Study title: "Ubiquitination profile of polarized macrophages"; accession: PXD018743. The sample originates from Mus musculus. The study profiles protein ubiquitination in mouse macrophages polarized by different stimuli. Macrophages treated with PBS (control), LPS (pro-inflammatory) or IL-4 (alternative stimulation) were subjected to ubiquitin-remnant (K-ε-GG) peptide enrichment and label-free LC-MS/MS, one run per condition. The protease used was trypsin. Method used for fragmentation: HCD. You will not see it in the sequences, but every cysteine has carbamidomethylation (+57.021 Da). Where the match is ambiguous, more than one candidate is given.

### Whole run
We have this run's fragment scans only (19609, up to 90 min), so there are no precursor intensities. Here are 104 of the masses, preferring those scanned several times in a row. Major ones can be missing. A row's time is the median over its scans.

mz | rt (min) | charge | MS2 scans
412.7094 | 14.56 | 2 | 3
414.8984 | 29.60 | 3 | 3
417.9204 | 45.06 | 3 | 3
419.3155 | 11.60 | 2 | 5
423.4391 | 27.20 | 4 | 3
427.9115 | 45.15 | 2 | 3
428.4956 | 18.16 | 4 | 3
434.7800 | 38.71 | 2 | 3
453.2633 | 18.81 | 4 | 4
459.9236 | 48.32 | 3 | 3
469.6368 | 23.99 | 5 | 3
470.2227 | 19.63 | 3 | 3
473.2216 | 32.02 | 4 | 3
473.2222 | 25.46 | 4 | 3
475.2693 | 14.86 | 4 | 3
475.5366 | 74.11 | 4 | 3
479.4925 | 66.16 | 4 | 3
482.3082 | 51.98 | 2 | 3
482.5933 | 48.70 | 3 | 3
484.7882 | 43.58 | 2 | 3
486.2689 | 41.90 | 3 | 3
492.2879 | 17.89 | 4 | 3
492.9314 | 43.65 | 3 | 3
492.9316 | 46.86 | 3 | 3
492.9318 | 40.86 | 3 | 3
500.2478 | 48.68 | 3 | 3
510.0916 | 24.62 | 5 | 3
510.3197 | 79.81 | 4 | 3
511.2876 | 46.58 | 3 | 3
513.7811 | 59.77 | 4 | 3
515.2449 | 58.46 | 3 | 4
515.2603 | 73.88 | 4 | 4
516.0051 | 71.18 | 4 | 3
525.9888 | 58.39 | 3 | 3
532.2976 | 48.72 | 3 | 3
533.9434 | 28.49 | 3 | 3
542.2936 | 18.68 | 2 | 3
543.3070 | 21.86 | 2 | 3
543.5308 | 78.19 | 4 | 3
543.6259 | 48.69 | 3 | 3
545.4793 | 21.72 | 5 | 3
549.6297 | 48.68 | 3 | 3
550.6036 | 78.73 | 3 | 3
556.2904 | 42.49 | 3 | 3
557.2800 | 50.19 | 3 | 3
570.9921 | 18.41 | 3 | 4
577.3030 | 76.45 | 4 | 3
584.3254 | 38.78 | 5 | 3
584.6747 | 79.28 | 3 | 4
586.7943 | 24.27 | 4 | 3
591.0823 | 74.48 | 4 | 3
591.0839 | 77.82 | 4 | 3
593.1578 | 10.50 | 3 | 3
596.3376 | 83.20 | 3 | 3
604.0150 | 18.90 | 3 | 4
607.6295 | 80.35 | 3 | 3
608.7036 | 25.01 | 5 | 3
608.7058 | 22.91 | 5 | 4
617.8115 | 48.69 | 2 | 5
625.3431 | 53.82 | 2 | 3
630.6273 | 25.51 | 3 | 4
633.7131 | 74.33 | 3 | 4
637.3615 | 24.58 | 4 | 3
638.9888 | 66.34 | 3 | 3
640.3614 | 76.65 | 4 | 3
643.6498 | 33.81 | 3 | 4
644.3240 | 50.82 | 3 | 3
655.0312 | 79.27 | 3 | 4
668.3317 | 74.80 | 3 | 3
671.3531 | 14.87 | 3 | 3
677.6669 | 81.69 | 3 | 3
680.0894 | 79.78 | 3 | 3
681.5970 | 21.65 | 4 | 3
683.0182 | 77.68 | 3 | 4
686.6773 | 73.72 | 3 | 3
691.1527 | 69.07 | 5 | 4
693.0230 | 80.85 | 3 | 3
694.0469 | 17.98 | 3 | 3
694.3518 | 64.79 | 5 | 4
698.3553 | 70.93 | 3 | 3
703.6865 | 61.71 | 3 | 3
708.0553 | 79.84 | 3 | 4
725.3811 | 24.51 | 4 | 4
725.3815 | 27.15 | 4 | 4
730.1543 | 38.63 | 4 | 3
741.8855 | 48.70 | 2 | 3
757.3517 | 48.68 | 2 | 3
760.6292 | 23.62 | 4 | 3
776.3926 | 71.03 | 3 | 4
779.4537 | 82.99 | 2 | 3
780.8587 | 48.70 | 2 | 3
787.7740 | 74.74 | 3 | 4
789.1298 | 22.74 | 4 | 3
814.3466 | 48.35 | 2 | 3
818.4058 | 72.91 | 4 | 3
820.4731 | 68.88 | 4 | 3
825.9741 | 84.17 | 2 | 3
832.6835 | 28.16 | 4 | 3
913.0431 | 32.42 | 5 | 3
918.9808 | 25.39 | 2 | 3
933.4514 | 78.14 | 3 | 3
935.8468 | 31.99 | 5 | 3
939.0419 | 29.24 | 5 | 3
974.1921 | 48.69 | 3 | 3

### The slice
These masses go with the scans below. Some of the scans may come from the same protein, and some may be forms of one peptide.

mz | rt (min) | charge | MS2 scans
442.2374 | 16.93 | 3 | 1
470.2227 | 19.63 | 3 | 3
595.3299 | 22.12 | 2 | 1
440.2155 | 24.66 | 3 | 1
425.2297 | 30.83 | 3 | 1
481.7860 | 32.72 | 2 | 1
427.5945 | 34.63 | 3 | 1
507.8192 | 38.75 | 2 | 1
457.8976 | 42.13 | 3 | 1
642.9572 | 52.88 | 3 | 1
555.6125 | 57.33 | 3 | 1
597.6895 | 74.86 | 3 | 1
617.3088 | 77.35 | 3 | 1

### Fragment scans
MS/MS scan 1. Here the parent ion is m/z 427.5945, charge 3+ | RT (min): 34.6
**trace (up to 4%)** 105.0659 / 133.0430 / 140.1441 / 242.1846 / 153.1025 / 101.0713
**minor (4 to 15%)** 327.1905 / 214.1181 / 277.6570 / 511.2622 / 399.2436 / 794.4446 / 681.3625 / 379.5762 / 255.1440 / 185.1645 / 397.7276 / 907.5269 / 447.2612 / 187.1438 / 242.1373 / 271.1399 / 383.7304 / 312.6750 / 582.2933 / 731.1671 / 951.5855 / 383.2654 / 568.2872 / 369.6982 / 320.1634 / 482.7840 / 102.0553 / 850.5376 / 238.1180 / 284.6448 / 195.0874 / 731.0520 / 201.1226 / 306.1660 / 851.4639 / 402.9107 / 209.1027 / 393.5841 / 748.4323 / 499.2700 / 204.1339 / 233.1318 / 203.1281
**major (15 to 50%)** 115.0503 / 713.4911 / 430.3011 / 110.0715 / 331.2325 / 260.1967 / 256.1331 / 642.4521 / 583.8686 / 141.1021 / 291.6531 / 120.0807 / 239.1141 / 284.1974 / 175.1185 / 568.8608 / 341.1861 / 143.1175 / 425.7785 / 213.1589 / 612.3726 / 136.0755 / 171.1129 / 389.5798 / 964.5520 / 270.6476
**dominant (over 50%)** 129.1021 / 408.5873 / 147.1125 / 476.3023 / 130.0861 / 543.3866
Interpretation: SK[+114.0429]THAVLVALK (secure)
Protein: Proteasome subunit alpha type-1 (Psma1, Q9R1P4)
Ions assigned:
- 110.07: H immonium
- 129.10: y1-H2O
- 130.09: y1-NH3
- 147.11: y1
- 242.18: y2-H2O
- 260.20: y2
- 284.20: internal-AVL
- 284.64: b4++
- 320.16: b5++
- 331.23: y3
- 369.70: b6++
- 383.27: internal-AVLV
- 425.78: y8++
- 430.30: y4
- 476.30: y9++
- 543.39: y5
- 568.29: b4
- 642.45: y6
- 713.49: y7
- 851.46: b7
- 951.59: y9

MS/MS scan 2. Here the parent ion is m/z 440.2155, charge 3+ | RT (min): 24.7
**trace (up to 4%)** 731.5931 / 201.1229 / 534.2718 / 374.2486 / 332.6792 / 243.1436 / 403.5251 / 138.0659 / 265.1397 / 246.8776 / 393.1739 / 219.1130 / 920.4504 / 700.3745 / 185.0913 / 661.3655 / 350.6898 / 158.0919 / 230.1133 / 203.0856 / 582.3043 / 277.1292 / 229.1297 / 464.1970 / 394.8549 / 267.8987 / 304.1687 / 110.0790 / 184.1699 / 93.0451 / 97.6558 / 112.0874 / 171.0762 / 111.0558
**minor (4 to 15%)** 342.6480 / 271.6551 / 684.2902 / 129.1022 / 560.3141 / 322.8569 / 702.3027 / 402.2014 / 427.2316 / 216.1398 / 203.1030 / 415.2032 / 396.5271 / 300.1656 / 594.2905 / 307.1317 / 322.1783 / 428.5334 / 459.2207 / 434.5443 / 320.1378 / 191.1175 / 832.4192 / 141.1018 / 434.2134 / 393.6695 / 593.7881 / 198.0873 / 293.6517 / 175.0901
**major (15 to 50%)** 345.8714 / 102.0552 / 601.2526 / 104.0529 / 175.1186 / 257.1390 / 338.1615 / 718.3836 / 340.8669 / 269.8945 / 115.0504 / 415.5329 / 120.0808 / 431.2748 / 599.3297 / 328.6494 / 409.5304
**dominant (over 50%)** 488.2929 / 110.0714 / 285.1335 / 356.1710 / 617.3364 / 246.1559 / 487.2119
Interpretation: HFAMNTEK[+114.0429]AR (secure)
Protein: Baculoviral IAP repeat-containing protein 3 (Birc3, O08863)
Ions assigned:
- 102.06: E immonium
- 104.05: M immonium
- 110.07: H immonium
- 112.09: R-NH3 immonium
- 120.08: F immonium
- 158.09: y1-NH3
- 175.09: internal-AM-CO
- 175.12: y1
- 191.12: internal-FA-CO
- 203.09: internal-AM
- 219.11: internal-FA
- 229.13: y2-NH3
- 246.16: y2
- 257.14: a2
- 285.13: b2
- 300.17: y4-H2O++
- 338.16: b3-H2O
- 342.65: b6-H2O++
- 350.69: y5-H2O++
- 356.17: b3
- 434.21: parent-H2O+++
- 434.54: parent-NH3+++
- 464.20: internal-FAMN
- 487.21: b4
- 488.29: y3
- 599.33: y4-H2O
- 601.25: b5
- 617.34: y4
- 684.29: b6-H2O
- 700.37: y5-H2O
- 702.30: b6
- 718.38: y5
- 832.42: y6

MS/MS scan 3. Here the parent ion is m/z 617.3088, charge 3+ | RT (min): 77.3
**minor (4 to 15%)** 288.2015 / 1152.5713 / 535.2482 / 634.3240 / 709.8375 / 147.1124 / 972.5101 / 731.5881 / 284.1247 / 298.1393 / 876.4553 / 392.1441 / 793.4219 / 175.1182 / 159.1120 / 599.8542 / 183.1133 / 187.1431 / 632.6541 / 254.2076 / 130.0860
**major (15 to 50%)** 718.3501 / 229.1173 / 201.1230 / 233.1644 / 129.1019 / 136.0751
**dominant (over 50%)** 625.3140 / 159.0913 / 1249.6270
Interpretation: IDSVWPFEK[+114.0429]VADAMK (secure)
Protein: Synaptic vesicle membrane protein VAT-1 homolog (Vat1, Q62465)
Ions assigned:
- 129.10: y1-H2O
- 130.09: y1-NH3
- 147.11: y1
- 159.09: W immonium
- 201.12: a2
- 229.12: b2
- 298.14: b3-H2O
- 535.25: y5
- 625.31: y10++
- 634.32: y6
- 709.84: y11-NH3++
- 718.35: y11++
- 876.46: y7
- 1152.57: y9
- 1249.63: y10

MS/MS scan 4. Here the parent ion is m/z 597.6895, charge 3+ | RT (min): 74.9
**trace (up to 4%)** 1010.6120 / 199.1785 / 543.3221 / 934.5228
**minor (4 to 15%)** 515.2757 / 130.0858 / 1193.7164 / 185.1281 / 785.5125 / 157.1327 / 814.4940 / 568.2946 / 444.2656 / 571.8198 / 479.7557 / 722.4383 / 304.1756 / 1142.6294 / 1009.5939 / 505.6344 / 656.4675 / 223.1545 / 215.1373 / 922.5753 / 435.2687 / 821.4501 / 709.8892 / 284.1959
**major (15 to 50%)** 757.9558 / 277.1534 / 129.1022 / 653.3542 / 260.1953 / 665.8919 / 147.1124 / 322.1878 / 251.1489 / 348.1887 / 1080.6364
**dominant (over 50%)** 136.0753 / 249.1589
Interpretation: YLALHLASHELGLLLK (secure)
Protein: Stimulator of interferon genes protein (Sting1, Q3TBT3)
Ions assigned:
- 129.10: y1-H2O
- 130.09: y1-NH3
- 136.08: Y immonium
- 147.11: y1
- 157.13: internal-LA-CO
- 185.13: internal-LA
- 223.15: internal-LH-CO
- 249.16: a2
- 251.15: internal-LH
- 260.20: y2
- 277.15: b2
- 284.20: internal-LGL
- 322.19: internal-ALH
- 348.19: b3
- 435.27: internal-LALH
- 505.63: y14+++
- 568.29: b10++
- 653.35: b12++
- 656.47: y6
- 665.89: y12++
- 709.89: b13++
- 722.44: y13++
- 757.96: y14++
- 785.51: y7
- 814.49: y15++
- 922.58: y8
- 1009.59: y9
- 1080.64: y10
- 1193.72: y11

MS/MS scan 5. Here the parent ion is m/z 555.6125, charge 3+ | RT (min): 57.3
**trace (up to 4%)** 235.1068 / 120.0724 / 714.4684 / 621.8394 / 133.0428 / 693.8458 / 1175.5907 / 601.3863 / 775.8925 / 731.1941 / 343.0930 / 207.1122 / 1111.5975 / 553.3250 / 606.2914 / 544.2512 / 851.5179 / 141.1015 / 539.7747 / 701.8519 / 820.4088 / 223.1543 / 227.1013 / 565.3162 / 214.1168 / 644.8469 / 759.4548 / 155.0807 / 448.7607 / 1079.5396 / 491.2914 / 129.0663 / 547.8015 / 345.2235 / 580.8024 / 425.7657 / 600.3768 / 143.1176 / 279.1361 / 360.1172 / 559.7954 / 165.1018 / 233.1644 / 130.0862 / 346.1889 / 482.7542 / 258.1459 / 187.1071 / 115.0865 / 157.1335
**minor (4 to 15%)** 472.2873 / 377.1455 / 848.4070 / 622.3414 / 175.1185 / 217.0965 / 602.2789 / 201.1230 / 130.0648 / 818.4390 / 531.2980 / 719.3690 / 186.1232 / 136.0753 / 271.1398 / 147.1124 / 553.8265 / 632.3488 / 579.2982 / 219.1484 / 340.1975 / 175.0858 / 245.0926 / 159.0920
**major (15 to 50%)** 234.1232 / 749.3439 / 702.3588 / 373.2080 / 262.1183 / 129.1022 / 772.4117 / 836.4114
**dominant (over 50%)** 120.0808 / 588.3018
Interpretation: NFDIPK[+114.0429]GM[+15.9949]TGIWR (secure)
Protein: Chloride intracellular channel protein 4 (Clic4, Q9QYB1)
Ions assigned:
- 120.08: F immonium
- 159.09: W immonium
- 175.12: y1
- 234.12: a2
- 245.09: b2-NH3
- 262.12: b2
- 340.20: internal-PK[+114.0429]
- 360.12: b3-NH3
- 377.15: b3
- 531.30: y4
- 539.77: y8++
- 544.25: internal-PK[+114.0429]GM[+15.9949]
- 579.30: y9-H2O++
- 588.30: y9++
- 632.35: y5
- 644.85: y10++
- 693.85: y11-NH3++
- 702.36: y11++
- 772.41: y7-CH4SO
- 775.89: y12++
- 836.41: y7
- 1111.60: y9-CH4SO
- 1175.59: y9

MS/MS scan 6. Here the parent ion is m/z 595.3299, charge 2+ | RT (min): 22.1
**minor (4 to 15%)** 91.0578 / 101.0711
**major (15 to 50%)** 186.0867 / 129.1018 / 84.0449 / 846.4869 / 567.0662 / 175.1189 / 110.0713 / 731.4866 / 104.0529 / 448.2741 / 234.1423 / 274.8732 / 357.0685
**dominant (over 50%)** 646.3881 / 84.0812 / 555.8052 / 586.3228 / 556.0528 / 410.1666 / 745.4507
Interpretation: QGSATVGLK[+114.0429]SK (probable)
Protein: Proteasome subunit alpha type-1 (Psma1, Q9R1P4)
Ions assigned:
- 84.04: Q-NH3 immonium
- 84.08: K-NH3 immonium
- 101.07: a1
- 129.10: y1-H2O
- 186.09: b2
- 234.14: y2
- 586.32: parent-H2O++
- 646.39: y5
- 745.45: y6

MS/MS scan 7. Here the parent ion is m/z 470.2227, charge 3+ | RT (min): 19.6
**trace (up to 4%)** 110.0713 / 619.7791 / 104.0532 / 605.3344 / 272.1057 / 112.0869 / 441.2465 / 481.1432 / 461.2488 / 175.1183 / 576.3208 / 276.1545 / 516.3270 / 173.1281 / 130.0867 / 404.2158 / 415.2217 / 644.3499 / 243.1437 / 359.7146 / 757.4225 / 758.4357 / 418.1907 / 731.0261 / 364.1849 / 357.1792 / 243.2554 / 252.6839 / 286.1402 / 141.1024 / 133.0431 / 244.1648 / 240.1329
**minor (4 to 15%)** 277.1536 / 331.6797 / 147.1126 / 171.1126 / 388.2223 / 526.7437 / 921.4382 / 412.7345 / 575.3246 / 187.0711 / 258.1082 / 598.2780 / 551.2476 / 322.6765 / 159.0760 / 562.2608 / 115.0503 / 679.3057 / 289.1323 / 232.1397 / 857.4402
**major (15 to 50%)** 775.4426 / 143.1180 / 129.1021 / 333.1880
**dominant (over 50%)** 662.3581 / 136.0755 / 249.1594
Interpretation: VADAMK[+114.0429]QM[+15.9949]QEK (probable)
Protein: Synaptic vesicle membrane protein VAT-1 homolog (Vat1, Q62465)
Ions assigned:
- 104.05: M immonium
- 129.10: y1-H2O
- 130.09: y1-NH3
- 143.12: a2
- 147.11: y1
- 171.11: b2
- 276.15: y2
- 286.14: b3
- 357.18: b4
- 404.22: y3
- 526.74: y7++
- 551.25: y4
- 562.26: y8++
- 619.78: y9++
- 679.31: y5
- 857.44: y6-CH4SO
- 921.44: y6

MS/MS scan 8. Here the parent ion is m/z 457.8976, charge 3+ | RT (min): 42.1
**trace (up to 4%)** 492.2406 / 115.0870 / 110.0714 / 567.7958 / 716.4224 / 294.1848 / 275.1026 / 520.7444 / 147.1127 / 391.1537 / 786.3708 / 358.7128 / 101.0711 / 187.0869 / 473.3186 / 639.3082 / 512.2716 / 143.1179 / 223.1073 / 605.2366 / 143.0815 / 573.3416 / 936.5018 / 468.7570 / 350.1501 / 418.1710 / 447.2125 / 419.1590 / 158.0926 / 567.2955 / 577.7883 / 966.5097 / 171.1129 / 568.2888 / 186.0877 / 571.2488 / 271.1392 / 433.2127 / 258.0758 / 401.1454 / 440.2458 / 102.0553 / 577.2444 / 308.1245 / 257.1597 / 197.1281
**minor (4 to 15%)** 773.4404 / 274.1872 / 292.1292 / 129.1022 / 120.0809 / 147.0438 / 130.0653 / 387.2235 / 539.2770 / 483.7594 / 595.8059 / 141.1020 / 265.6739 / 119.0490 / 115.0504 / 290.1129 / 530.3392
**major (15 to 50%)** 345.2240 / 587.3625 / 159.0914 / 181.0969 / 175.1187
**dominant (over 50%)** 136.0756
Interpretation: YQGSYWK[+114.0429]AVR (secure)
Protein: Stimulator of interferon genes protein (Sting1, Q3TBT3)
Ions assigned:
- 101.07: Q immonium
- 136.08: Y immonium
- 143.12: internal-AV-CO
- 158.09: y1-NH3
- 159.09: W immonium
- 171.11: internal-AV
- 175.12: y1
- 186.09: internal-QG
- 257.16: y2-NH3
- 274.19: y2
- 275.10: b2-NH3
- 290.11: internal-GSY-H2O
- 292.13: b2
- 294.18: y4++
- 308.12: internal-GSY
- 345.22: y3
- 350.15: internal-YW
- 387.22: y5++
- 418.17: b4-H2O
- 419.16: b4-NH3
- 468.76: y6++
- 512.27: y7++
- 587.36: y4
- 595.81: y9-H2O++
- 773.44: y5
- 936.50: y6

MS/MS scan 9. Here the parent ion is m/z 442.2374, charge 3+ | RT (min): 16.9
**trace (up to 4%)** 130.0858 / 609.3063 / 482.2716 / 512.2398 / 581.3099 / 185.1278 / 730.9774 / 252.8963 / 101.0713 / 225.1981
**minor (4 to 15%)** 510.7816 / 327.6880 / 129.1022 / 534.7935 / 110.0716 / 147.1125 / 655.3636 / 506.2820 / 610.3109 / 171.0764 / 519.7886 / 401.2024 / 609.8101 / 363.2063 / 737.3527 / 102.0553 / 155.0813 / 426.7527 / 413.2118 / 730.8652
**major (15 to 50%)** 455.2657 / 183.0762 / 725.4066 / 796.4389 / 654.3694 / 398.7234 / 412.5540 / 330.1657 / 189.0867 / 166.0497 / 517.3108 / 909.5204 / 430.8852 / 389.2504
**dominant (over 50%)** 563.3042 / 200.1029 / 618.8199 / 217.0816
Interpretation: AQSELAAHQK[+114.0429]K (secure)
Protein: Proteasome subunit alpha type-1 (Psma1, Q9R1P4)
Ions assigned:
- 101.07: Q immonium
- 102.06: E immonium
- 110.07: H immonium
- 129.10: y1-H2O
- 130.09: y1-NH3
- 147.11: y1
- 183.08: b2-NH3
- 185.13: internal-LA
- 189.09: internal-SE-CO
- 200.10: b2
- 217.08: internal-SE
- 327.69: y4++
- 330.17: internal-SEL
- 363.21: y5++
- 389.25: y2
- 398.72: y6++
- 401.20: internal-SELA
- 455.27: y7++
- 510.78: y8-H2O++
- 512.24: b5-NH3
- 517.31: y3
- 519.79: y8++
- 563.30: y9++
- 618.82: y10-NH3++
- 654.37: y4
- 725.41: y5
- 796.44: y6
- 909.52: y7

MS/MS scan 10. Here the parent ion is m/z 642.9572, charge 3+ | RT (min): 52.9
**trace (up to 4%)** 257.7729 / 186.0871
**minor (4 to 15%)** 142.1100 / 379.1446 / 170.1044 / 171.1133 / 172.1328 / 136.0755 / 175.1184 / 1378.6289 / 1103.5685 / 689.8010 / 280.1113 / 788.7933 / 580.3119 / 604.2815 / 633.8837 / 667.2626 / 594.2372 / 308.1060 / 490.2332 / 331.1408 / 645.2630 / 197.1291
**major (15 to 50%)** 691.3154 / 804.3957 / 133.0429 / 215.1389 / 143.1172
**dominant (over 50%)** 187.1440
Interpretation: VACFACDGK[+114.0429]LSNWER (secure)
Protein: Baculoviral IAP repeat-containing protein 3 (Birc3, O08863)
Ions assigned:
- 133.04: C(cam) immonium
- 143.12: a2
- 171.11: b2
- 175.12: y1
- 331.14: b3
- 379.14: internal-ACF
- 490.23: y3
- 604.28: y4
- 689.80: y10++
- 691.32: y5
- 804.40: y6
- 1103.57: y8
- 1378.63: y10

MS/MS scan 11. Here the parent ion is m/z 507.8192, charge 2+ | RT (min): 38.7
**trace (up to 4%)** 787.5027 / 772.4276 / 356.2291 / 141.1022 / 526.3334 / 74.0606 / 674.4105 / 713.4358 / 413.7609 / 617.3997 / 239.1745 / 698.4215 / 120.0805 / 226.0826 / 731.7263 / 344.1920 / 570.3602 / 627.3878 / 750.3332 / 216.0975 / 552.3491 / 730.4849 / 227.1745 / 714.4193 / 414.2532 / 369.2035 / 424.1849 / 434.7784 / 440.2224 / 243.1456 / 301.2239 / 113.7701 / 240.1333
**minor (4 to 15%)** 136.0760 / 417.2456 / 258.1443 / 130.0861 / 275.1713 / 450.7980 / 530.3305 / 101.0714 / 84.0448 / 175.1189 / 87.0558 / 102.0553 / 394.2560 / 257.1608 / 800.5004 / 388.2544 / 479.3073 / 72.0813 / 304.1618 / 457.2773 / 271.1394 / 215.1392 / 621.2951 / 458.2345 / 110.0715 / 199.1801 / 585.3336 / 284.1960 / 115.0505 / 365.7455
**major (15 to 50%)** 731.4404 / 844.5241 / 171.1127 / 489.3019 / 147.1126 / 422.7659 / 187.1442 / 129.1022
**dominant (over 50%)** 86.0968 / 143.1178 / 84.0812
Interpretation: GLLK[+114.0429]TLQK (secure)
Protein: Chloride intracellular channel protein 4 (Clic4, Q9QYB1)
Ions assigned:
- 74.06: T immonium
- 84.04: Q-NH3 immonium
- 84.08: K-NH3 immonium
- 86.10: L/I immonium
- 101.07: Q immonium
- 129.10: y1-H2O
- 130.09: y1-NH3
- 143.12: a2
- 147.11: y1
- 171.11: b2
- 187.14: internal-TL-CO
- 199.18: internal-LL-CO
- 215.14: internal-TL
- 227.17: internal-LL
- 257.16: y2-H2O
- 258.14: y2-NH3
- 275.17: y2
- 284.20: b3
- 344.19: internal-K[+114.0429]T
- 356.23: internal-LK[+114.0429]
- 388.25: y3
- 413.76: y6-H2O++
- 414.25: y6-NH3++
- 422.77: y6++
- 457.28: internal-LK[+114.0429]T
- 479.31: y7++
- 489.30: y4
- 526.33: b4
- 570.36: internal-LLK[+114.0429]T
- 585.33: internal-K[+114.0429]TLQ
- 627.39: b5
- 713.44: y5-H2O
- 714.42: y5-NH3
- 731.44: y5
- 844.52: y6

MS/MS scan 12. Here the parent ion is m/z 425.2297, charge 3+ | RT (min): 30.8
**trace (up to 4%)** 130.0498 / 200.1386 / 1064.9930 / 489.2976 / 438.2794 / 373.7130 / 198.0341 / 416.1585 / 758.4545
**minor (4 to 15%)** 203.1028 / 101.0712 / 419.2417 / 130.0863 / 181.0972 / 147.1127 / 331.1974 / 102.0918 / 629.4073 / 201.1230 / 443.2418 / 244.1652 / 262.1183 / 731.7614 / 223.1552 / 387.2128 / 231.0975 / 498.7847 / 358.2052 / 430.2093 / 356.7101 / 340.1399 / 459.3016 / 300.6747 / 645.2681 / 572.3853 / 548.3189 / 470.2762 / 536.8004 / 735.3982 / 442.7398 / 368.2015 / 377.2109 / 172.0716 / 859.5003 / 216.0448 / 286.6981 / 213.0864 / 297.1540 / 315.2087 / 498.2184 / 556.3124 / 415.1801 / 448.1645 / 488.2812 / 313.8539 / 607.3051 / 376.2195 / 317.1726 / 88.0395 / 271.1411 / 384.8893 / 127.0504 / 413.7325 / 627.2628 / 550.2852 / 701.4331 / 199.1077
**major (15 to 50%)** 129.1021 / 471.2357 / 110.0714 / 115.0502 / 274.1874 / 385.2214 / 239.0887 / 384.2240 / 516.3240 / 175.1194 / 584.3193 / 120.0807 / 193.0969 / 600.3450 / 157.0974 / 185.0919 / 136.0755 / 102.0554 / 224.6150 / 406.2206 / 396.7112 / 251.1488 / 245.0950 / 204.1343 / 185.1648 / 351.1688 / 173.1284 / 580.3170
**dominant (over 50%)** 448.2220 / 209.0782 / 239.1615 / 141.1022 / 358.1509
Interpretation: GYHLLK[+114.0429]PM[+15.9949]GK (secure)
Protein: Synaptic vesicle membrane protein VAT-1 homolog (Vat1, Q62465)
Ions assigned:
- 110.07: H immonium
- 129.10: y1-H2O
- 130.09: y1-NH3
- 136.08: Y immonium
- 147.11: y1
- 193.10: a2
- 204.13: y2
- 224.62: y4++
- 340.14: b3-H2O
- 351.17: y3
- 358.15: b3
- 384.22: y4-CH4SO
- 406.22: y9+++
- 413.73: b6++
- 430.21: y4-H2O
- 443.24: a4
- 448.22: y4
- 471.24: b4
- 584.32: b5

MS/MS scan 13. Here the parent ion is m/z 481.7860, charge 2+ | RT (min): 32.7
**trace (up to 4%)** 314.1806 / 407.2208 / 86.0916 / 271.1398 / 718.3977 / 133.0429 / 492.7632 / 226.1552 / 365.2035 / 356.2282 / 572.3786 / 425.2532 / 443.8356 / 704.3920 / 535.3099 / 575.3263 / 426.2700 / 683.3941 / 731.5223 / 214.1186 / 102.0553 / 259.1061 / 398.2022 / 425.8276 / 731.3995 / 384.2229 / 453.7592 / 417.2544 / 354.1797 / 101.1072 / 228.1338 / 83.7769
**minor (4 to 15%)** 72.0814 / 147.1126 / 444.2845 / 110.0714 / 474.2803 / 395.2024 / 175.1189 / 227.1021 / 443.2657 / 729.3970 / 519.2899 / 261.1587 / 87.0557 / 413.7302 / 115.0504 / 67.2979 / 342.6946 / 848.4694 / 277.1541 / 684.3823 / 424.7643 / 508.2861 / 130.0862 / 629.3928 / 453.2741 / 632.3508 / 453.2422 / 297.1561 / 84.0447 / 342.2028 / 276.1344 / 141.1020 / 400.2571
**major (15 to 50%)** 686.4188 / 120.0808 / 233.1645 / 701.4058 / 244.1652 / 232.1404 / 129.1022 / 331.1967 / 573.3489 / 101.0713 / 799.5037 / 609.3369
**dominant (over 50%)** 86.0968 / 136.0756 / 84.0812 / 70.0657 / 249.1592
Interpretation: YLK[+114.0429]LSPK (secure)
Protein: Chloride intracellular channel protein 4 (Clic4, Q9QYB1)
Ions assigned:
- 70.07: P immonium
- 84.08: K-NH3 immonium
- 86.10: L/I immonium
- 101.11: K immonium
- 129.10: y1-H2O
- 130.09: y1-NH3
- 136.08: Y immonium
- 147.11: y1
- 226.16: y2-H2O
- 244.17: y2
- 249.16: a2
- 277.15: b2
- 331.20: y3
- 356.23: internal-LK[+114.0429]
- 400.26: y6++
- 426.27: y4-H2O
- 444.28: y4
- 519.29: b3
- 686.42: y5
- 799.50: y6

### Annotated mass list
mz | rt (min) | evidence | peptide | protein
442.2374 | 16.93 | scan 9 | AQSELAAHQK[+114.0429]K | Psma1
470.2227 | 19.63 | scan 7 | VADAMK[+114.0429]QM[+15.9949]QEK | Vat1
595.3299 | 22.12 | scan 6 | QGSATVGLK[+114.0429]SK | Psma1
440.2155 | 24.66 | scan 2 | HFAMNTEK[+114.0429]AR | Birc3
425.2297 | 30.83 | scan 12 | GYHLLK[+114.0429]PM[+15.9949]GK | Vat1
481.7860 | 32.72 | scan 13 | YLK[+114.0429]LSPK | Clic4
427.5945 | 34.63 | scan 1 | SK[+114.0429]THAVLVALK | Psma1
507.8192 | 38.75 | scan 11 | GLLK[+114.0429]TLQK | Clic4
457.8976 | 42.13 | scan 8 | YQGSYWK[+114.0429]AVR | Sting1
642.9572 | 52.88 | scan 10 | VACFACDGK[+114.0429]LSNWER | Birc3
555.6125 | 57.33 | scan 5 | NFDIPK[+114.0429]GM[+15.9949]TGIWR | Clic4
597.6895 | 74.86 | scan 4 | YLALHLASHELGLLLK | Sting1
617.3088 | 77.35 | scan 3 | IDSVWPFEK[+114.0429]VADAMK | Vat1

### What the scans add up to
- Scans 1, 6 and 9: 3 peptides of Proteasome subunit alpha type-1 (Psma1, Q9R1P4). These scans cover residues 31-50 and 52-62 of its 263 residues.
- Scans 2 and 10: 2 peptides of Baculoviral IAP repeat-containing protein 3 (Birc3, O08863). These scans cover residues 161-170 and 201-215 of its 600 residues.
- Scans 3, 7 and 12: 3 peptides of Synaptic vesicle membrane protein VAT-1 homolog (Vat1, Q62465). These scans cover residues 285-294 and 371-390 of its 406 residues.
- Scans 4 and 8: 2 peptides of Stimulator of interferon genes protein (Sting1, Q3TBT3). These scans cover residues 46-61 and 77-86 of its 378 residues.
- Scans 5, 11 and 13: 3 peptides of Chloride intracellular channel protein 4 (Clic4, Q9QYB1). These scans cover residues 104-110, 143-150 and 207-219 of its 253 residues.